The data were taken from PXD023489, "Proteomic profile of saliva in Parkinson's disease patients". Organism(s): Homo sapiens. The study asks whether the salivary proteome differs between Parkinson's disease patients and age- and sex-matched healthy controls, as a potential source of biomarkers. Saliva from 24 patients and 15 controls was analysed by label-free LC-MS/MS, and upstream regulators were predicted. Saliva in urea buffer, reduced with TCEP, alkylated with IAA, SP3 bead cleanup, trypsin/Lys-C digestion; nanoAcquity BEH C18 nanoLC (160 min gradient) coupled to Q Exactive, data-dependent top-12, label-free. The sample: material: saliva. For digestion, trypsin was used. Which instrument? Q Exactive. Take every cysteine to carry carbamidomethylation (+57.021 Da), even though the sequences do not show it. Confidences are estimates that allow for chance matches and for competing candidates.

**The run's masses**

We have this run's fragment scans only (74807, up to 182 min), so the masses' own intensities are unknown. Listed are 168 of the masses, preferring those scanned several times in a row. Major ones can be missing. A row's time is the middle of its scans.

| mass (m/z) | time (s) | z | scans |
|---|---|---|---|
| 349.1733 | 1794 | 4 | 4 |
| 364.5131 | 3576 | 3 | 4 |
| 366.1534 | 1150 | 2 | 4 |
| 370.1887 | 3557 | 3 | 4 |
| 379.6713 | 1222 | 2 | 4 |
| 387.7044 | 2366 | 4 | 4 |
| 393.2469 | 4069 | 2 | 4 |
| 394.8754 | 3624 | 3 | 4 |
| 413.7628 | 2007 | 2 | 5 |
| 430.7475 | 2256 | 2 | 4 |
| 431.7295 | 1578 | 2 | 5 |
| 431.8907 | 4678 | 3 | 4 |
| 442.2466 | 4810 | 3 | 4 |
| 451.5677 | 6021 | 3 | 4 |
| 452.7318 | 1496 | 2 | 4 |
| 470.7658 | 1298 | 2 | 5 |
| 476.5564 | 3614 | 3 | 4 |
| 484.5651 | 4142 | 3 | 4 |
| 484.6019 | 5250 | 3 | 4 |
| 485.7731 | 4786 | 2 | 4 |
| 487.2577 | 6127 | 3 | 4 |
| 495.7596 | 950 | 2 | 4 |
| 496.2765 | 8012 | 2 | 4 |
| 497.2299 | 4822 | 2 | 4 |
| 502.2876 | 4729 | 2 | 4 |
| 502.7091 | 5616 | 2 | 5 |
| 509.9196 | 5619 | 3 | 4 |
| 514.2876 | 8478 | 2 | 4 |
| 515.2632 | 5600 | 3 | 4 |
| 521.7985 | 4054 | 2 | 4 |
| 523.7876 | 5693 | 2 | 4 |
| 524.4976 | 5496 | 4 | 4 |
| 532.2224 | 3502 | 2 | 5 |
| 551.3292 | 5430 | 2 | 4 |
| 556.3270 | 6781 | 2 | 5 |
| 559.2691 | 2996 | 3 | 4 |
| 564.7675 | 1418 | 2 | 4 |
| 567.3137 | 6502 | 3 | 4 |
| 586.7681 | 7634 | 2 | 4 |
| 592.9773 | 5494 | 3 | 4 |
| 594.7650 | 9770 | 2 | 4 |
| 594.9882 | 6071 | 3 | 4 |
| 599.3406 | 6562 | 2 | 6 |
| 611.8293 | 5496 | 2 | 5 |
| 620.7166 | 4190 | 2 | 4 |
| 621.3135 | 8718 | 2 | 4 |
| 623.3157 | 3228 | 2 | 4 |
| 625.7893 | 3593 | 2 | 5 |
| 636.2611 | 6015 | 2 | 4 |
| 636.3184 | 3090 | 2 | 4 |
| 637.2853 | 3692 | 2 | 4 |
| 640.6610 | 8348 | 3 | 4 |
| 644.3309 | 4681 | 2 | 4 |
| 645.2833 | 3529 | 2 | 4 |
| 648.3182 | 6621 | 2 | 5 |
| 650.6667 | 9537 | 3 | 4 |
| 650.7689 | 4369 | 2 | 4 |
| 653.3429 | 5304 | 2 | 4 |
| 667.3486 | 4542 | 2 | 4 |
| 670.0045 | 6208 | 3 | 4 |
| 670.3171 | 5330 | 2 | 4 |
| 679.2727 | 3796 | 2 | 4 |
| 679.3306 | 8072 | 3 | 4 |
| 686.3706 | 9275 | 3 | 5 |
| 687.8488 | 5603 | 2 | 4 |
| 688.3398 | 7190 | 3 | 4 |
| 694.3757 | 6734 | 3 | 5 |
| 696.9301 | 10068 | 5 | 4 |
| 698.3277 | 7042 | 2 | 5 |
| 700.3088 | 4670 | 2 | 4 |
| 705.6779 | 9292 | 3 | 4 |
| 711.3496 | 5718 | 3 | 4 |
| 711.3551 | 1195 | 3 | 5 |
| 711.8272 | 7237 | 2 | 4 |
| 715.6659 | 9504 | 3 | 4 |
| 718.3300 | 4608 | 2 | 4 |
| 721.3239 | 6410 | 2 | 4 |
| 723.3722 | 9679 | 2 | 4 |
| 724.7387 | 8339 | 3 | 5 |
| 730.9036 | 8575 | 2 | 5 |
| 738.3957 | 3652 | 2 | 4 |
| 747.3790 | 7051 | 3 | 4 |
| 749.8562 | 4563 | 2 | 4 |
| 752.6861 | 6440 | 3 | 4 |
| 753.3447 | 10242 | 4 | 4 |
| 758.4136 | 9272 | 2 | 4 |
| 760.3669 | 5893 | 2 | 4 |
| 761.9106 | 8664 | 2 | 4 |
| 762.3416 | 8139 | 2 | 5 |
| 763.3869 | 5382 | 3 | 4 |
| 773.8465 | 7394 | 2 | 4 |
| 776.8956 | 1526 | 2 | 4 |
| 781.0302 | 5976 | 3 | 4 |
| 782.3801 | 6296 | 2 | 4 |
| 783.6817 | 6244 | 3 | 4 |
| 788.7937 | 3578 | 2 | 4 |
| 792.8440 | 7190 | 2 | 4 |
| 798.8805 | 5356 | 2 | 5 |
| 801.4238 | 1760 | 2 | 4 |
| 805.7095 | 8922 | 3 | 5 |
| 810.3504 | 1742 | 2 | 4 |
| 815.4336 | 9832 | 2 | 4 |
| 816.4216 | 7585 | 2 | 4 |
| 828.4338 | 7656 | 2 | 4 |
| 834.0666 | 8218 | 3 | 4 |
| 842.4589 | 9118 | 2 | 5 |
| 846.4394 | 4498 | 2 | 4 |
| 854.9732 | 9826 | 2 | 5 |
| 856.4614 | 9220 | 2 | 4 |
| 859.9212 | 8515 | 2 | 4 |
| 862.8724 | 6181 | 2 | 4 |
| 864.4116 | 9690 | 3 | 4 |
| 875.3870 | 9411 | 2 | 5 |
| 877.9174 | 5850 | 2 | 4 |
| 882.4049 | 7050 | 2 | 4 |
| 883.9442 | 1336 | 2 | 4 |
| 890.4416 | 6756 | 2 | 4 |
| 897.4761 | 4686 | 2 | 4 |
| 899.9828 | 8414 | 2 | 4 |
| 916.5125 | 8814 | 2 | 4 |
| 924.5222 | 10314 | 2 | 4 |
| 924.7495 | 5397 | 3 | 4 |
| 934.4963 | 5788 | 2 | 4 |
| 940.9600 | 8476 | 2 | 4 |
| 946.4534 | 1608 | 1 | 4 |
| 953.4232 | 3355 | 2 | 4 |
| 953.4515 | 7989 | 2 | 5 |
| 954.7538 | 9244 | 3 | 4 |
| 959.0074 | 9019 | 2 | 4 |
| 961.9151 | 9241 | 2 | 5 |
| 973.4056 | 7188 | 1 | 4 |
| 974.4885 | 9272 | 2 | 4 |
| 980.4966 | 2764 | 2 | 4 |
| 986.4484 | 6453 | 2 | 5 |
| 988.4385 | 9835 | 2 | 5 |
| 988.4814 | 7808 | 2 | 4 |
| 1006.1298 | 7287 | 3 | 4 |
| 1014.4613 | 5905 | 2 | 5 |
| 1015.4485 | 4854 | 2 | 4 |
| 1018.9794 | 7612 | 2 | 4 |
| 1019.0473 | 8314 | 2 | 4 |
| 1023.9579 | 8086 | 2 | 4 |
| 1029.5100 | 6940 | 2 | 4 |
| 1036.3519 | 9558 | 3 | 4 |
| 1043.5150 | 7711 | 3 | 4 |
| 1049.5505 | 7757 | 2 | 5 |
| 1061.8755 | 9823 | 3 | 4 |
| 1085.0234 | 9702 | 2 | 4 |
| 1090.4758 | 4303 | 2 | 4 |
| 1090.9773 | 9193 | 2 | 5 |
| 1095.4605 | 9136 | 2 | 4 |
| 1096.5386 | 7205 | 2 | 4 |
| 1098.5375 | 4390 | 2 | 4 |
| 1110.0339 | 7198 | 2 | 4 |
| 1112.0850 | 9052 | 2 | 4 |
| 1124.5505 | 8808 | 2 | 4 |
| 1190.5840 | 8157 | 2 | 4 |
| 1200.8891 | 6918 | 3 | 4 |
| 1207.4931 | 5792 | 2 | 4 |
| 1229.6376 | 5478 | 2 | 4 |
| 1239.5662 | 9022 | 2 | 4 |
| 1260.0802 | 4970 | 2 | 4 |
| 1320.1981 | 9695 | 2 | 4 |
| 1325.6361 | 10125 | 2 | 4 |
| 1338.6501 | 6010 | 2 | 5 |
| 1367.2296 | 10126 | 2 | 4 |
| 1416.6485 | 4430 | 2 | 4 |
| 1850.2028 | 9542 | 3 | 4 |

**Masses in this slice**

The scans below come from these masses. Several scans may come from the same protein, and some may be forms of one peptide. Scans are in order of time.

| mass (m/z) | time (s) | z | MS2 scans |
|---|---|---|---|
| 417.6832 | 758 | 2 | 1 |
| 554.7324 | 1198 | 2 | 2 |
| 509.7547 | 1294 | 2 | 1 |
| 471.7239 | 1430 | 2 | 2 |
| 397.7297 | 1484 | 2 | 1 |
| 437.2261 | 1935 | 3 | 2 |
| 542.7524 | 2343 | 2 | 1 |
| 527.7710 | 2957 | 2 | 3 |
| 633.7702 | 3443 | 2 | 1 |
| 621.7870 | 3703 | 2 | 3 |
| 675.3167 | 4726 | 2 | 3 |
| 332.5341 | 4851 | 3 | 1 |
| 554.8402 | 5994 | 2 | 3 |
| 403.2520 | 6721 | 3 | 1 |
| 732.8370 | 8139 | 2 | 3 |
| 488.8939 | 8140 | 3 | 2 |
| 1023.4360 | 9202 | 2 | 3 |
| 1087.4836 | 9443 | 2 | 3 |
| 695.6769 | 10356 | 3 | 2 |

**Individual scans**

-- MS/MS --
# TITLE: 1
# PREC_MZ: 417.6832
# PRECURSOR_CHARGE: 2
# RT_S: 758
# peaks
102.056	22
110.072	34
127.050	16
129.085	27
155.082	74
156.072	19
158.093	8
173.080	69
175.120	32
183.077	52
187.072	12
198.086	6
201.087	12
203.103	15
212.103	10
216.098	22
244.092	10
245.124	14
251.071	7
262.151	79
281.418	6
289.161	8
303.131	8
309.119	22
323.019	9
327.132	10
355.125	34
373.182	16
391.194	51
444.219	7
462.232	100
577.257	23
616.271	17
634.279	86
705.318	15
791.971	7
First choice: EAGDAESR
P(correct): 99%
Source protein: 14-3-3 protein sigma (SFN, P31947)
Fragment ions:
a1	102.06
y1-NH3	158.09
y1	175.12
b2-H2O	183.08
internal DA	187.07
b2	201.09
internal AGD	244.09
y2-NH3	245.12
y2	262.15
b4-H2O	355.13
y3-H2O	373.18
y3	391.19
y4-H2O	444.22
y4	462.23
y5	577.26
y6-H2O	616.27
y6	634.28
y7	705.32

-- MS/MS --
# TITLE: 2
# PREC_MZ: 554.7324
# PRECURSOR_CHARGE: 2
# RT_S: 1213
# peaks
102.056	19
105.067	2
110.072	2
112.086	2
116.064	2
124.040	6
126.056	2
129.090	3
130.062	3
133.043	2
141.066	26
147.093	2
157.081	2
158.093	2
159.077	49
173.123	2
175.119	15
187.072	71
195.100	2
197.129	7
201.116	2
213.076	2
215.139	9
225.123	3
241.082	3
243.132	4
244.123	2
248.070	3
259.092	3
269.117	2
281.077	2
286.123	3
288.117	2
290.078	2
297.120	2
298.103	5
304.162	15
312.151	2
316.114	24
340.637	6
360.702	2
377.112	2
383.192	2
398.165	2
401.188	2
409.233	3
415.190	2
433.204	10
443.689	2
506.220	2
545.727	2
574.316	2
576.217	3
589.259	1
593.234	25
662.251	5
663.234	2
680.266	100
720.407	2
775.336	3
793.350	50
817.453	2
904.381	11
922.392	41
First choice: GEELSCEER
P(correct): 99%
Source protein: 14-3-3 protein sigma (SFN, P31947)
Fragment ions:
immonium E	102.06
immonium R-NH3	112.09
immonium C(cam)	133.04
y1-NH3	158.09
a2	159.08
y1	175.12
b2	187.07
internal EL-CO	215.14
internal EL-H2O	225.12
internal EE-H2O	241.08
internal EL	243.13
internal SC	248.07
internal EE	259.09
a3	288.12
y4++	297.12
b3-H2O	298.10
y2	304.16
b3	316.11
y5++	340.64
internal SCE	377.11
y3-H2O	415.19
y3	433.20
parent-H2O++	545.73
y4	593.23
y5-H2O	662.25
y5-NH3	663.23
y5	680.27
y6-H2O	775.34
y6	793.35
y7-H2O	904.38
y7	922.39

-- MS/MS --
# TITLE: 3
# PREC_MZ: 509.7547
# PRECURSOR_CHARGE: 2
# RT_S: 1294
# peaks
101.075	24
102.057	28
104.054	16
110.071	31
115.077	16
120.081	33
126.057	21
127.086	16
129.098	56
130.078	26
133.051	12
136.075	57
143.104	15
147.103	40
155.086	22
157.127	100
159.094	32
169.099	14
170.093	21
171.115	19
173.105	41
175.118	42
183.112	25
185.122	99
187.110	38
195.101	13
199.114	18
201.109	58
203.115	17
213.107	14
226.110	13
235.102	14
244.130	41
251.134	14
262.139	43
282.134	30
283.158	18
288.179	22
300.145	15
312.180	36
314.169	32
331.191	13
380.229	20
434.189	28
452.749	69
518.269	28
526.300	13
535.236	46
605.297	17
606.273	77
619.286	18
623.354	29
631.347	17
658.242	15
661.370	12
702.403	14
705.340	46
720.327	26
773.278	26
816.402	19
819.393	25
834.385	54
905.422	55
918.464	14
First choice: LAEVATGDDK
P(correct): 99%
Source protein: 14-3-3 protein sigma (SFN, P31947)
Fragment ions:
y2-H2O	244.13
y2	262.14
b3	314.17
y4	434.19
y5	535.24
y6	606.27
y7	705.34
y8	834.39
y9	905.42

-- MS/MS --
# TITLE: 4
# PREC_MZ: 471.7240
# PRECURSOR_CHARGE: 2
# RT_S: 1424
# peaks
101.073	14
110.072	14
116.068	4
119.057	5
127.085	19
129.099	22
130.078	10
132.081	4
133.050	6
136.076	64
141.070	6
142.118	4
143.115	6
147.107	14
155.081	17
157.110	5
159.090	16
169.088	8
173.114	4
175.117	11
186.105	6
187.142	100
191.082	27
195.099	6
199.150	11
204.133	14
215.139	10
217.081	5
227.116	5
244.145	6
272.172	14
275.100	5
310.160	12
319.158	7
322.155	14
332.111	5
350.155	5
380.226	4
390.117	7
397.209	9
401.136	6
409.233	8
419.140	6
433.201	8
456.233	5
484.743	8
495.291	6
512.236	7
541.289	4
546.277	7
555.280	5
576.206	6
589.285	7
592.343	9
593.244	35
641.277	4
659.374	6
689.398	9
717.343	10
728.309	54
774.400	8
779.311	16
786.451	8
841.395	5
First choice: TLSEDSYK
P(correct): 85%
Source protein: 14-3-3 protein sigma (SFN, P31947)
Fragment ions:
immonium Y	136.08
a2	187.14
b2	215.14
internal SED	332.11
y3	397.21
internal SEDS	419.14
y4	512.24
y5	641.28
y6	728.31
y7	841.40

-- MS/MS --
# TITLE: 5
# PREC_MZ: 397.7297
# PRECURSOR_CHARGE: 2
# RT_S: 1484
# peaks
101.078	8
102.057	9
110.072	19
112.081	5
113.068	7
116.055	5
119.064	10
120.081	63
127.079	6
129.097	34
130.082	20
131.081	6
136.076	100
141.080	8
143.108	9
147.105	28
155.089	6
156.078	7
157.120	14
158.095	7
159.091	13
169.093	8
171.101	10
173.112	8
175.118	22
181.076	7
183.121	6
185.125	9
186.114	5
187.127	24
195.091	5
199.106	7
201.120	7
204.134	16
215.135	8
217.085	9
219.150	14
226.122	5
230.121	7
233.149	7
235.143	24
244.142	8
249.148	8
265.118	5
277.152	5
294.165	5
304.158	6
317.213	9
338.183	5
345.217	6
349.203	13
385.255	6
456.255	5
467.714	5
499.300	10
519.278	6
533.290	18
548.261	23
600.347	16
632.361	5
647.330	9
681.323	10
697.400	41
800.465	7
First choice: PPTNPIR
P(correct): 85%
Source protein: 14-3-3 protein sigma (SFN, P31947)
Fragment ions:
y1	175.12
y6++	349.20
y3	385.26
y4	499.30
y5	600.35
y6	697.40

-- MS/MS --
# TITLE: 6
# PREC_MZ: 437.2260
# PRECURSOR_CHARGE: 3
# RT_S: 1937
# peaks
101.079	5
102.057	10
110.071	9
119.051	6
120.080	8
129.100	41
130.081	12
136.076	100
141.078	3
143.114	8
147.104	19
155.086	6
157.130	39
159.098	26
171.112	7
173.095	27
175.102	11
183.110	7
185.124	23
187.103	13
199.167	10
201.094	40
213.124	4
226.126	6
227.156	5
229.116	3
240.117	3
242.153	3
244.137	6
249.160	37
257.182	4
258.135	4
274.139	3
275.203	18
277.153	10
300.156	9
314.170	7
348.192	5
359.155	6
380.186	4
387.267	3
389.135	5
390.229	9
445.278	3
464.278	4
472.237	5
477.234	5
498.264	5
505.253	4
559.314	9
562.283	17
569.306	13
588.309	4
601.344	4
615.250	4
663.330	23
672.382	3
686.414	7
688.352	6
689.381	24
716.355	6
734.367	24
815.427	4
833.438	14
First choice: YLAEVATGDDKK
P(correct): 99%
Source protein: 14-3-3 protein sigma (SFN, P31947)
Fragment ions:
immonium Y	136.08
a2	249.16
y2	275.20
b2	277.15
internal AEV	300.16
internal LAE	314.17
b3	348.19
internal DDK	359.16
y3	390.23
b4	477.23
y4	505.25
y5	562.28
y6	663.33
y7-H2O	716.36
y7	734.37
y8-H2O	815.43
y8	833.44

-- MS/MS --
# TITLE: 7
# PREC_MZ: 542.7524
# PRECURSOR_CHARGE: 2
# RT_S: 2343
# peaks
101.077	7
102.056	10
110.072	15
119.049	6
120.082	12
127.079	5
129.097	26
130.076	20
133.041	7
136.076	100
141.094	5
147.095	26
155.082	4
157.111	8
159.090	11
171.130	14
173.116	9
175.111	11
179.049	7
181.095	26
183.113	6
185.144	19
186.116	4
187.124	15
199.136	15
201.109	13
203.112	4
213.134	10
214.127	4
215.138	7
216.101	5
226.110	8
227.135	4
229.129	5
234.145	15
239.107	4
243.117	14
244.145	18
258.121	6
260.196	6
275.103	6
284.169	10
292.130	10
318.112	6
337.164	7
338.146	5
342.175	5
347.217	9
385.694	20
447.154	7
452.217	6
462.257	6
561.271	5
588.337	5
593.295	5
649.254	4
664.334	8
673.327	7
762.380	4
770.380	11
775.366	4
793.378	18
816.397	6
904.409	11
First choice: YQEAMDISK
P(correct): 99%
Source protein: 14-3-3 protein sigma (SFN, P31947)
Fragment ions:
immonium E	102.06
immonium Y	136.08
y2	234.15
b2-NH3	275.10
b2	292.13
internal AMD	318.11
internal EAMD	447.15
y8-H2O++	452.22
y4	462.26
y5	593.30
y6	664.33
y7-H2O	775.37
y7	793.38
y8-NH3	904.41

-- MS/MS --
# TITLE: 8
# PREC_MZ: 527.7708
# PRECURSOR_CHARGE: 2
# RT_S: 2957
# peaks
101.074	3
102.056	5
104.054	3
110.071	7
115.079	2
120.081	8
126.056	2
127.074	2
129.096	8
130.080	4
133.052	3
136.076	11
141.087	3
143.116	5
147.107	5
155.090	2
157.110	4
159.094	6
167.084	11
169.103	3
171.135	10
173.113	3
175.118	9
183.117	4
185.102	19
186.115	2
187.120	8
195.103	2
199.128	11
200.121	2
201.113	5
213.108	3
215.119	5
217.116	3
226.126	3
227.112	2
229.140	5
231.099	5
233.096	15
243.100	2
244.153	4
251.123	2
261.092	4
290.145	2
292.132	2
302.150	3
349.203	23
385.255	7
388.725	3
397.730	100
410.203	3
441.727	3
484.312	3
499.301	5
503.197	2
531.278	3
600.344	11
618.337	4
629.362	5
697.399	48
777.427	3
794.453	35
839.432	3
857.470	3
Compared with scan 5, this peptide measures about 260.08 Da heavier. The peaks in common include that scan's y1, y3, y4, y5, y6 and y6++.
First choice: EMPPTNPIR
P(correct): 99%
Source protein: 14-3-3 protein sigma (SFN, P31947)
Fragment ions:
a1	102.06
immonium M	104.05
y1-H2O	157.11
y1	175.12
a2	233.10
b2	261.09
y6++	349.20
y3	385.26
y7-H2O++	388.73
y7++	397.73
internal PPTN	410.20
y4	499.30
y5	600.34
y6	697.40
y7-NH3	777.43
y7	794.45

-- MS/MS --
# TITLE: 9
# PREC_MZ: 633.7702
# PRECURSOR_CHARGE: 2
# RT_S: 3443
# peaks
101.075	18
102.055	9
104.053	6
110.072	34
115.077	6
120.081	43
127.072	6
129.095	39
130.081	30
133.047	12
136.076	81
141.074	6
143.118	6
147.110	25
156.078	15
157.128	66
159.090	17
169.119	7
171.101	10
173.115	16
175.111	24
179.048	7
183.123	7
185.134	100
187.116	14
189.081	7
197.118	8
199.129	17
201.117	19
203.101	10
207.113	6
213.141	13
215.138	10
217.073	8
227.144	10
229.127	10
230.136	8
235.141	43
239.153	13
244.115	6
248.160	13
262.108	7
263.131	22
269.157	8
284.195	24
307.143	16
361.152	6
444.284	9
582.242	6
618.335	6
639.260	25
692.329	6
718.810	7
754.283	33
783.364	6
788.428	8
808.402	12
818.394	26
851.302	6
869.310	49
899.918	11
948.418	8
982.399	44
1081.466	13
First choice: no peptide assigned

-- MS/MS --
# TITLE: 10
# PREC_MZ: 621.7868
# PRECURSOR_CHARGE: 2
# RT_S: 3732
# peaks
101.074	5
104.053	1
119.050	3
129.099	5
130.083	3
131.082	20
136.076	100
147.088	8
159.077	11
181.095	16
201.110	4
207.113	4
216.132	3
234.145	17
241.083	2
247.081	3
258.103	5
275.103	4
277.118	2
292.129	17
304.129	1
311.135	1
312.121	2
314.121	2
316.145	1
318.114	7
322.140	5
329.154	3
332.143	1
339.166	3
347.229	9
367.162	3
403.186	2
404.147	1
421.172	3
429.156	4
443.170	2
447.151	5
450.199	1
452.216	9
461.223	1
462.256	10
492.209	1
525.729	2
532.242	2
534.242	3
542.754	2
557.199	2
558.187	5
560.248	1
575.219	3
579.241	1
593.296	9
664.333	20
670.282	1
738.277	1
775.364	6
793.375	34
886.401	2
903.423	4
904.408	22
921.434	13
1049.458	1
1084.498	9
Relative to scan 7, this peptide measures about 158.07 Da heavier. Recurring here: scan 7's y2, y4, y5, y6 and y7. Moved by the same mass: scan 7's b2 to 450.20 (b4 here).
First choice: SAYQEAMDISK
P(correct): 99%
Source protein: 14-3-3 protein sigma (SFN, P31947)
Fragment ions:
immonium M	104.05
a2	131.08
immonium Y	136.08
b2	159.08
y2-H2O	216.13
y2	234.15
internal YQ	292.13
b3-H2O	304.13
internal AMD	318.11
b3	322.14
y3	347.23
internal YQE	421.17
internal EAMD	447.15
b4	450.20
y8-H2O++	452.22
y8++	461.22
y4	462.26
internal AYQE	492.21
y9-NH3++	534.24
y9++	542.75
b5	579.24
y5	593.30
y6	664.33
y7-H2O	775.36
y7	793.38
y8-H2O	903.42
y8-NH3	904.41
y8	921.43
y9	1084.50

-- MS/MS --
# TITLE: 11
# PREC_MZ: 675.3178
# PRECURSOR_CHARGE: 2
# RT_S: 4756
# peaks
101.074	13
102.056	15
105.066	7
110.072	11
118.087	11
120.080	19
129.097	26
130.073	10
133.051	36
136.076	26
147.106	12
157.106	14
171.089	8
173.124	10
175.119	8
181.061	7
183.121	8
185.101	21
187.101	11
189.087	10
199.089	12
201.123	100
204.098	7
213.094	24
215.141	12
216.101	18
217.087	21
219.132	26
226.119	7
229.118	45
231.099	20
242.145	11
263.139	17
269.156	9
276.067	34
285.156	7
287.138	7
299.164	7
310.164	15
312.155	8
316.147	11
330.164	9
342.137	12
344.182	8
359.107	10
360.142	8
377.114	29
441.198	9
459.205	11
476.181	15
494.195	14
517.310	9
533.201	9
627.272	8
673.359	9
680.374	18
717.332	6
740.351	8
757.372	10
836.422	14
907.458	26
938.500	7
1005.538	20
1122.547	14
First choice: VETELQGVCDTV
P(correct): 99%
Source protein: 14-3-3 protein sigma (SFN, P31947)
Fragment ions:
immonium E	102.06
y1	118.09
a2	201.12
y2	219.13
b2	229.12
internal QGV	285.16
b3-H2O	312.16
y3-H2O	316.15
b3	330.16
internal TEL	344.18
internal ETE	360.14
internal CDT	377.11
b4-H2O	441.20
b4	459.21
y4-H2O	476.18
y4	494.20
b7-NH3	740.35
b7	757.37

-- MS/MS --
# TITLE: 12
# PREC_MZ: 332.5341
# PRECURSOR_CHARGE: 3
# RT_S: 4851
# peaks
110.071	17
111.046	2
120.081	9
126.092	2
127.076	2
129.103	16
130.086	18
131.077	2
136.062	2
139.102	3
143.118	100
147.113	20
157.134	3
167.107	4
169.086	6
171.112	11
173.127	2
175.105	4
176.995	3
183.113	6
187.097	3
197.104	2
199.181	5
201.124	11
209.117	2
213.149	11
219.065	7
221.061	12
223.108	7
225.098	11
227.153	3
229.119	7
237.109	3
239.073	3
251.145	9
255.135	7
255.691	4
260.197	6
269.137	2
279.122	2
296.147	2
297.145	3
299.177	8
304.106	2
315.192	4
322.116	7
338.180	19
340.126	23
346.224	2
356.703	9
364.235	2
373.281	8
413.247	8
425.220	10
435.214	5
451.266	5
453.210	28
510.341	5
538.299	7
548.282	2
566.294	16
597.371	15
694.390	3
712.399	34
First choice: GLLDSHLIK
P(correct): 99%
Source protein: 14-3-3 protein sigma (SFN, P31947)
Fragment ions:
immonium H	110.07
y1-H2O	129.10
y1-NH3	130.09
a2	143.12
y1	147.11
b2	171.11
internal SH-CO	197.10
internal LD-CO	201.12
internal SH	225.10
internal LD	229.12
y2	260.20
internal DSH-H2O	322.12
internal SHL	338.18
internal DSH	340.13
y6++	356.70
internal HLI	364.24
y3	373.28
y7++	413.25
internal SHLI	451.27
internal LDSH	453.21
y4	510.34
y5	597.37
y6-H2O	694.39
y6	712.40

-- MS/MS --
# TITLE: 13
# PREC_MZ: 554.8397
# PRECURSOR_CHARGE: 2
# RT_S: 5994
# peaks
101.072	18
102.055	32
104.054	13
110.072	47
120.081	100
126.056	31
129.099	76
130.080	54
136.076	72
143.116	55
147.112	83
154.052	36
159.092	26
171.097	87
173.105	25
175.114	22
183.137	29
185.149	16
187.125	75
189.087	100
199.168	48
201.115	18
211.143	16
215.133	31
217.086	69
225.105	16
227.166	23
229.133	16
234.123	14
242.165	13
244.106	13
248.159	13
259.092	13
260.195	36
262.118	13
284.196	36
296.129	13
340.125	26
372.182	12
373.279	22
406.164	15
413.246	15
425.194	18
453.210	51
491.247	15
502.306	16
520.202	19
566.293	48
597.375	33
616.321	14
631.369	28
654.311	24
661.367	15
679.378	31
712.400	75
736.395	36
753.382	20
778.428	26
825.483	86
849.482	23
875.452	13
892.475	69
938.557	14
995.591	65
Compared with scan 12, this peptide measures about 113.08 Da heavier. Shared peaks include scan 12's y1, y2, y3, y5, y6 and y7++. Moved by the same mass: that scan's b2 to 284.20 (b3 here).
First choice: LGLLDSHLIK
P(correct): 99%
Source protein: 14-3-3 protein sigma (SFN, P31947)
Fragment ions:
immonium H	110.07
a2	143.12
y1	147.11
y2	260.20
b3	284.20
internal DSH	340.13
y3	373.28
y7++	413.25
internal LDSH	453.21
y5	597.38
y6	712.40
b7	736.40
y7	825.48
b8	849.48
y8	938.56
y9	995.59

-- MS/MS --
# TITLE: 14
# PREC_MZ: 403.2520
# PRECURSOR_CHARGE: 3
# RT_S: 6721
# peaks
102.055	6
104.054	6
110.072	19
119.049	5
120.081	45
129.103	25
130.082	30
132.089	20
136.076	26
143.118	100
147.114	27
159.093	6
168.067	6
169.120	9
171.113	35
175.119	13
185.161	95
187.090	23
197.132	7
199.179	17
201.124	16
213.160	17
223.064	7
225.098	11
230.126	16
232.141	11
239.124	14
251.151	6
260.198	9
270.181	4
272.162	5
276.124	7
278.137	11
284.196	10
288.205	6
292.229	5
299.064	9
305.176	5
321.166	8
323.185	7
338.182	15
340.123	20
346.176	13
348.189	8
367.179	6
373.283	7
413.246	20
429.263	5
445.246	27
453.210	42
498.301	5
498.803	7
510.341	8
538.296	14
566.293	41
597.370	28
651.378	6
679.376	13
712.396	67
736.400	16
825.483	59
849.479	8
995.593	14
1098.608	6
Against scan 13, the neutral mass is about 99.07 Da heavier. Shared peaks include that scan's y1, y2, y3, y5, y6, y7, y7++ and y9.
First choice: VLGLLDSHLIK
P(correct): 99%
Source protein: 14-3-3 protein sigma (SFN, P31947)
Fragment ions:
immonium H	110.07
y1-H2O	129.10
y1	147.11
b2	213.16
y2	260.20
b3	270.18
internal LGL	284.20
internal SHL	338.18
internal DSH	340.12
y6-NH3++	348.19
y3	373.28
y7++	413.25
internal LDSH	453.21
y9++	498.30
y4	510.34
y5	597.37
y6	712.40
y7	825.48
y9	995.59

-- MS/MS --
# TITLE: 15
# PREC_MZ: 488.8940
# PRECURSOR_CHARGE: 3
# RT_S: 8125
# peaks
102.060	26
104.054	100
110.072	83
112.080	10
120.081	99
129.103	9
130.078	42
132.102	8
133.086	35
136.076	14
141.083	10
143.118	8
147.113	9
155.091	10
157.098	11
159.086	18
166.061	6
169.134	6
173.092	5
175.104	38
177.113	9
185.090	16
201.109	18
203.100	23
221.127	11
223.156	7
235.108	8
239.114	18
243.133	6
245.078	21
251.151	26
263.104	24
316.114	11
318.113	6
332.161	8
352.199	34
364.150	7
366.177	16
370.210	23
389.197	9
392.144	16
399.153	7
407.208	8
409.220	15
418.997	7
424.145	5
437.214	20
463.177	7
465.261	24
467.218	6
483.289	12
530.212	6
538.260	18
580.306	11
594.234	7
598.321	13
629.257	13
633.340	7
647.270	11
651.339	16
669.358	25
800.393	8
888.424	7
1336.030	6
First choice: TTFDEAMADLHTL
P(correct): 99%
Source protein: 14-3-3 protein sigma (SFN, P31947)
Fragment ions:
immonium M	104.05
immonium H	110.07
immonium F	120.08
y1	132.10
b2-H2O	185.09
b2	203.10
internal LH-CO	223.16
internal FD-CO	235.11
internal HT	239.11
internal DE	245.08
internal LH	251.15
internal FD	263.10
internal DEA	316.11
internal MAD	318.11
b3-H2O	332.16
y3-H2O	352.20
internal TFD	364.15
internal DLH	366.18
y3	370.21
internal FDE	392.14
internal ADLH	437.21
y4	483.29
y5-H2O	580.31
b5	594.23
y5	598.32
b6-H2O	647.27
y6-H2O	651.34
y6	669.36
y7	800.39

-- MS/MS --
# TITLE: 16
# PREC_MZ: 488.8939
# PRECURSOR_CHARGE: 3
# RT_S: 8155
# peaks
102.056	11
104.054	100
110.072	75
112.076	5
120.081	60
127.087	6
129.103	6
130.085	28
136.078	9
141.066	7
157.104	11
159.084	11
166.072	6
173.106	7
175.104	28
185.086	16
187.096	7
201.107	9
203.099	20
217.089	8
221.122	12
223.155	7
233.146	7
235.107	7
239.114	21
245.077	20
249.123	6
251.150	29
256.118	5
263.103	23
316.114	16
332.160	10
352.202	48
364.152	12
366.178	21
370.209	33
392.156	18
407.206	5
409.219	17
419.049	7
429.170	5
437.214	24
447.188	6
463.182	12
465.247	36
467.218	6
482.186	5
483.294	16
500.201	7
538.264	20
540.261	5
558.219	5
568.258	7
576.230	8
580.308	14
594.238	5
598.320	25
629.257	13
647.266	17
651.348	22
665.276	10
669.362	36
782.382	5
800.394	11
Same precursor as scan 15. Recurring here: that scan's b2, b5, y3, y4, y5, y6 and y7.
First choice: TTFDEAMADLHTL
P(correct): 99%
Source protein: 14-3-3 protein sigma (SFN, P31947)
Fragment ions:
immonium E	102.06
immonium M	104.05
immonium H	110.07
immonium F	120.08
b2	203.10
internal LH-CO	223.16
y2	233.15
internal FD-CO	235.11
internal HT	239.11
internal DE	245.08
internal TF	249.12
internal LH	251.15
internal FD	263.10
internal DEA	316.11
b3-H2O	332.16
y3-H2O	352.20
internal TFD	364.15
internal DLH	366.18
y3	370.21
internal ADLH	437.21
b4-H2O	447.19
internal FDEA	463.18
y4	483.29
b5-H2O	576.23
y5-H2O	580.31
b5	594.24
y5	598.32
b6-H2O	647.27
y6-H2O	651.35
b6	665.28
y6	669.36
y7-H2O	782.38
y7	800.39

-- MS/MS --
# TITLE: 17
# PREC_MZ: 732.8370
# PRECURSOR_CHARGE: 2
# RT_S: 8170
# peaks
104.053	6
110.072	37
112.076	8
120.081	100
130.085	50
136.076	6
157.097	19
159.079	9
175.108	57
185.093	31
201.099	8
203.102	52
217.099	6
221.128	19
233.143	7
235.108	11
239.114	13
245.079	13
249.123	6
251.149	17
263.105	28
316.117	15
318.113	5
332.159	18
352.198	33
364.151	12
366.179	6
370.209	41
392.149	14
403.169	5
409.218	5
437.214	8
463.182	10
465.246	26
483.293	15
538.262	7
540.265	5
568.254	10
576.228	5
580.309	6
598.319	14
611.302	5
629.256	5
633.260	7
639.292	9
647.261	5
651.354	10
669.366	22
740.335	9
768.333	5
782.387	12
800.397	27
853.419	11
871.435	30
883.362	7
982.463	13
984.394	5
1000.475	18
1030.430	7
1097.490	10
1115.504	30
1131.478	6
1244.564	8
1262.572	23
The same neutral mass as scan 16, at another charge and at about the same time. The peaks in common include that scan's b2, y3, y4, y5 and y7.
First choice: TTFDEAMADLHTL
P(correct): 99%
Source protein: 14-3-3 protein sigma (SFN, P31947)
Fragment ions:
immonium M	104.05
immonium H	110.07
immonium F	120.08
a2	175.11
b2-H2O	185.09
b2	203.10
internal TF-CO	221.13
internal FD-CO	235.11
internal HT	239.11
internal DE	245.08
internal TF	249.12
internal LH	251.15
internal FD	263.11
internal MAD	318.11
b3-H2O	332.16
y3-H2O	352.20
internal TFD	364.15
internal DLH	366.18
y3	370.21
internal ADLH	437.21
internal FDEA	463.18
y4	483.29
b5-H2O	576.23
y5-H2O	580.31
y5	598.32
b6-H2O	647.26
y7-H2O	782.39
y7	800.40
y8-H2O	853.42
y8	871.44
y9-H2O	982.46
y9	1000.48
y10-H2O	1097.49
y10	1115.50
y11-H2O	1244.56
y11	1262.57

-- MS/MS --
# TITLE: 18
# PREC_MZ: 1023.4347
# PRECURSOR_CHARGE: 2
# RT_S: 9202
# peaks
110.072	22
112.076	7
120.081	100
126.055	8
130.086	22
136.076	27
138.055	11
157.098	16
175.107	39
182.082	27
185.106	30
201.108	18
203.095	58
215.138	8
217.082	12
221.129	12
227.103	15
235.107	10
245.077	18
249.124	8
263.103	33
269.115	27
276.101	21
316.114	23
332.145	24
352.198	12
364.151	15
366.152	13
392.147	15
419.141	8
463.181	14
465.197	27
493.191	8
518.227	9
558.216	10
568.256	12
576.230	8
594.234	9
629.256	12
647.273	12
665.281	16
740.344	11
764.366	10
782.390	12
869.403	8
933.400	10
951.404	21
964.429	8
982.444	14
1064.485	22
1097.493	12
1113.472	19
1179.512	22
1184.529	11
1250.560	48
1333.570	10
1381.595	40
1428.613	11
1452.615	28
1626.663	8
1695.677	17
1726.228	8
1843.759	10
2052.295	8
Against scan 15, the neutral mass is about 581.19 Da heavier. The peaks in common include that scan's b5. Shifted by that mass: scan 15's y3 to 951.40 (y8 here), y4 to 1064.49 (y9 here), y5 to 1179.51 (y10 here), y6 to 1250.56 (y11 here), y7 to 1381.60 (y12 here).
First choice: TTFDEAMADLHTLSEDSY
P(correct): 99%
Source protein: 14-3-3 protein sigma (SFN, P31947)
Fragment ions:
immonium H	110.07
immonium F	120.08
immonium Y	136.08
a2	175.11
y1	182.08
internal TL	215.14
internal SE	217.08
internal TF-CO	221.13
internal FD-CO	235.11
internal DE	245.08
internal TF	249.12
internal FD	263.10
y2	269.12
internal DEA	316.11
internal LHT	352.20
internal TFD	364.15
internal FDE	392.15
internal SEDS	419.14
internal FDEA	463.18
b4	465.20
internal TFDE	493.19
b5-H2O	576.23
b5	594.23
b6-H2O	647.27
b6	665.28
y8-H2O	933.40
y8	951.40
y9	1064.49
y10	1179.51
y11	1250.56
b12	1333.57
y12	1381.60
y13	1452.62
y16	1843.76

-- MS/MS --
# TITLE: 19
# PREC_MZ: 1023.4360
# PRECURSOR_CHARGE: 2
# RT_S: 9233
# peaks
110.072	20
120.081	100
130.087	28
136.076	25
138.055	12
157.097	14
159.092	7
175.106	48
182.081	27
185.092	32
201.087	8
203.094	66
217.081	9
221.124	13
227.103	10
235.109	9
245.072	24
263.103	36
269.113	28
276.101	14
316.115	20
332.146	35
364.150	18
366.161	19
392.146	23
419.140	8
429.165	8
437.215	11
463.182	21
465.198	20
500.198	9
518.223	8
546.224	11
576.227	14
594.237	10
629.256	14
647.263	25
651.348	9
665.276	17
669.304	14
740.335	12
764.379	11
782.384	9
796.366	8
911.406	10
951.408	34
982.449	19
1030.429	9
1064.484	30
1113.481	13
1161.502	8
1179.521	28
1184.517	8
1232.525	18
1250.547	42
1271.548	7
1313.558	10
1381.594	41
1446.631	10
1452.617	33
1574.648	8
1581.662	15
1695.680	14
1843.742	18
Same precursor as scan 18. The peaks in common include that scan's y2, y8, y9, y10, y11, y12, y13 and y16.
First choice: TTFDEAMADLHTLSEDSY
P(correct): 99%
Source protein: 14-3-3 protein sigma (SFN, P31947)
Fragment ions:
immonium H	110.07
immonium F	120.08
immonium Y	136.08
a2	175.11
y1	182.08
b2-H2O	185.09
internal EA	201.09
internal SE	217.08
internal FD-CO	235.11
internal FD	263.10
y2	269.11
internal DEA	316.12
internal TFD	364.15
internal FDE	392.15
internal SEDS	419.14
internal ADLH	437.22
internal FDEA	463.18
b4	465.20
b5-H2O	576.23
b5	594.24
b6-H2O	647.26
b6	665.28
y8	951.41
y9	1064.48
y10-H2O	1161.50
y10	1179.52
b11	1232.53
y11	1250.55
y12	1381.59
b13	1446.63
y13	1452.62
y14	1581.66
y16	1843.74

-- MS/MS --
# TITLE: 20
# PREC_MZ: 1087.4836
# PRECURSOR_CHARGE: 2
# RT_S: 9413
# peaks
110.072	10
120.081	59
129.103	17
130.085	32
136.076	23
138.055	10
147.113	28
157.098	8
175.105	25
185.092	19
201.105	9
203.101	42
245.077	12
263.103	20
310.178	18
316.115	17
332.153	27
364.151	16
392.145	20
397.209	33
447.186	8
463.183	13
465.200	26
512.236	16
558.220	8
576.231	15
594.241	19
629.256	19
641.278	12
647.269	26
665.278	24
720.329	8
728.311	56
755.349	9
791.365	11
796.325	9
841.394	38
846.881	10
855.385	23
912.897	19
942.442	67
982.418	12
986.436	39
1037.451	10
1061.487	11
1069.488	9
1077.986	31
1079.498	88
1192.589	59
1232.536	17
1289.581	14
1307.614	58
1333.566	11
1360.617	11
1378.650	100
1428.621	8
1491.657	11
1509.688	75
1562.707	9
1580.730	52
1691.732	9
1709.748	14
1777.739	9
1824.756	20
Compared with scan 19, the neutral mass is about 128.10 Da heavier. The peaks in common include that scan's b4, b5, b6 and b11. Moved by the same mass: scan 19's y1 to 310.18 (y2 here), y2 to 397.21 (y3 here), y8 to 1079.50 (y9 here), y9 to 1192.59 (y10 here), y10 to 1307.61 (y11 here).
First choice: TTFDEAMADLHTLSEDSYK
P(correct): 99%
Source protein: 14-3-3 protein sigma (SFN, P31947)
Fragment ions:
immonium H	110.07
immonium F	120.08
y1-H2O	129.10
y1-NH3	130.09
immonium Y	136.08
y1	147.11
a2	175.11
b2-H2O	185.09
b2	203.10
internal DE	245.08
internal FD	263.10
y2	310.18
internal DEA	316.12
internal TFD	364.15
internal FDE	392.15
y3	397.21
b4-H2O	447.19
internal FDEA	463.18
b4	465.20
y4	512.24
b5-H2O	576.23
b5	594.24
y5	641.28
b6-H2O	647.27
b6	665.28
y6	728.31
y13++	755.35
b7	796.33
y7	841.39
y15-NH3++	846.88
y15++	855.39
y16++	912.90
y8	942.44
y17++	986.44
y9-H2O	1061.49
y9	1079.50
y10	1192.59
b11	1232.54
y11	1307.61
b12	1333.57
y12	1378.65
y13	1509.69
y14-H2O	1562.71
y14	1580.73
b16	1777.74

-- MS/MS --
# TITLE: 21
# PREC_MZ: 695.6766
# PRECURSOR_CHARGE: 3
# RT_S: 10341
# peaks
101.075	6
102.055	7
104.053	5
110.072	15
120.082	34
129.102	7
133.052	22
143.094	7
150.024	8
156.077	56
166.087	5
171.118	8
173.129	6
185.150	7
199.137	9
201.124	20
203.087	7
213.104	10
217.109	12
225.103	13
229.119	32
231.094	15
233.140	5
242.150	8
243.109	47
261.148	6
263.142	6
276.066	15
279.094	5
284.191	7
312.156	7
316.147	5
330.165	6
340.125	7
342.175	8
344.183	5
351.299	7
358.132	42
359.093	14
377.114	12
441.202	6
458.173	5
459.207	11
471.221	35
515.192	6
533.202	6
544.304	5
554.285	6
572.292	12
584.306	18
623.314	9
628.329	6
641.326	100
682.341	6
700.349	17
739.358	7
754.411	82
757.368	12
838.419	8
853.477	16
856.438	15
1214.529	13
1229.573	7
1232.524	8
Compared with scan 11, the neutral mass is about 735.39 Da heavier. Shared peaks include that scan's b2, b3, b4 and b7. Shifted by that mass: that scan's y1 to 853.48 (y8 here), y4 to 1229.57 (y11 here).
First choice: VETELQGVCDTVLGLLDSH
P(correct): 99%
Source protein: 14-3-3 protein sigma (SFN, P31947)
Fragment ions:
immonium E	102.06
immonium H	110.07
y1	156.08
a2	201.12
b2	229.12
internal LQ	242.15
y2	243.11
internal CD	276.07
b3-H2O	312.16
internal DTV	316.15
b3	330.17
y3-H2O	340.13
internal TEL	344.18
y3	358.13
internal CDT	377.11
b4-H2O	441.20
b4	459.21
y4	471.22
b5-H2O	554.29
b5	572.29
y5	584.31
y6-H2O	623.31
y6	641.33
b6-H2O	682.34
b6	700.35
b7-H2O	739.36
y7	754.41
b7	757.37
b8-H2O	838.42
y8	853.48
b8	856.44
b11-H2O	1214.53
y11	1229.57
b11	1232.52

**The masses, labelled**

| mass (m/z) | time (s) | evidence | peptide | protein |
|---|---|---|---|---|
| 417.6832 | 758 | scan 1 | EAGDAESR | SFN |
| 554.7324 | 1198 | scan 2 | GEELSCEER | SFN |
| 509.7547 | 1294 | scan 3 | LAEVATGDDK | SFN |
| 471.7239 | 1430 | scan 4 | TLSEDSYK | SFN |
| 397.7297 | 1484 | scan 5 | PPTNPIR | SFN |
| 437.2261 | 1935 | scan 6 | YLAEVATGDDKK | SFN |
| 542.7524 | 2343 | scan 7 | YQEAMDISK | SFN |
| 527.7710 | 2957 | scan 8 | EMPPTNPIR | SFN |
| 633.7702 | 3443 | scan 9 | unknown | - |
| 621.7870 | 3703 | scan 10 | SAYQEAMDISK | SFN |
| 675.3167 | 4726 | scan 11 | VETELQGVCDTV | SFN |
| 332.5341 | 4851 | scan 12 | GLLDSHLIK | SFN |
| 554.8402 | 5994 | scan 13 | LGLLDSHLIK | SFN |
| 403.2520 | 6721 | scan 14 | VLGLLDSHLIK | SFN |
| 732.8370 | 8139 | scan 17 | TTFDEAMADLHTL | SFN |
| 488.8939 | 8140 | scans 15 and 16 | TTFDEAMADLHTL | SFN |
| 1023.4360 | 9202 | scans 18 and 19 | TTFDEAMADLHTLSEDSY | SFN |
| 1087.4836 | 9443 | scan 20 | TTFDEAMADLHTLSEDSYK | SFN |
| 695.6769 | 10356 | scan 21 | VETELQGVCDTVLGLLDSH | SFN |

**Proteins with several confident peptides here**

- Scans 1, 2, 3, 4, 5, 6, 7, 8, 10, 11, 12, 13, 14, 15, 16, 17, 18, 19, 20 and 21: 17 peptides of 14-3-3 protein sigma (SFN, P31947). These scans cover residues 33-41, 88-117, 130-141, 149-159, 161-169 and 196-214 of its 248 residues.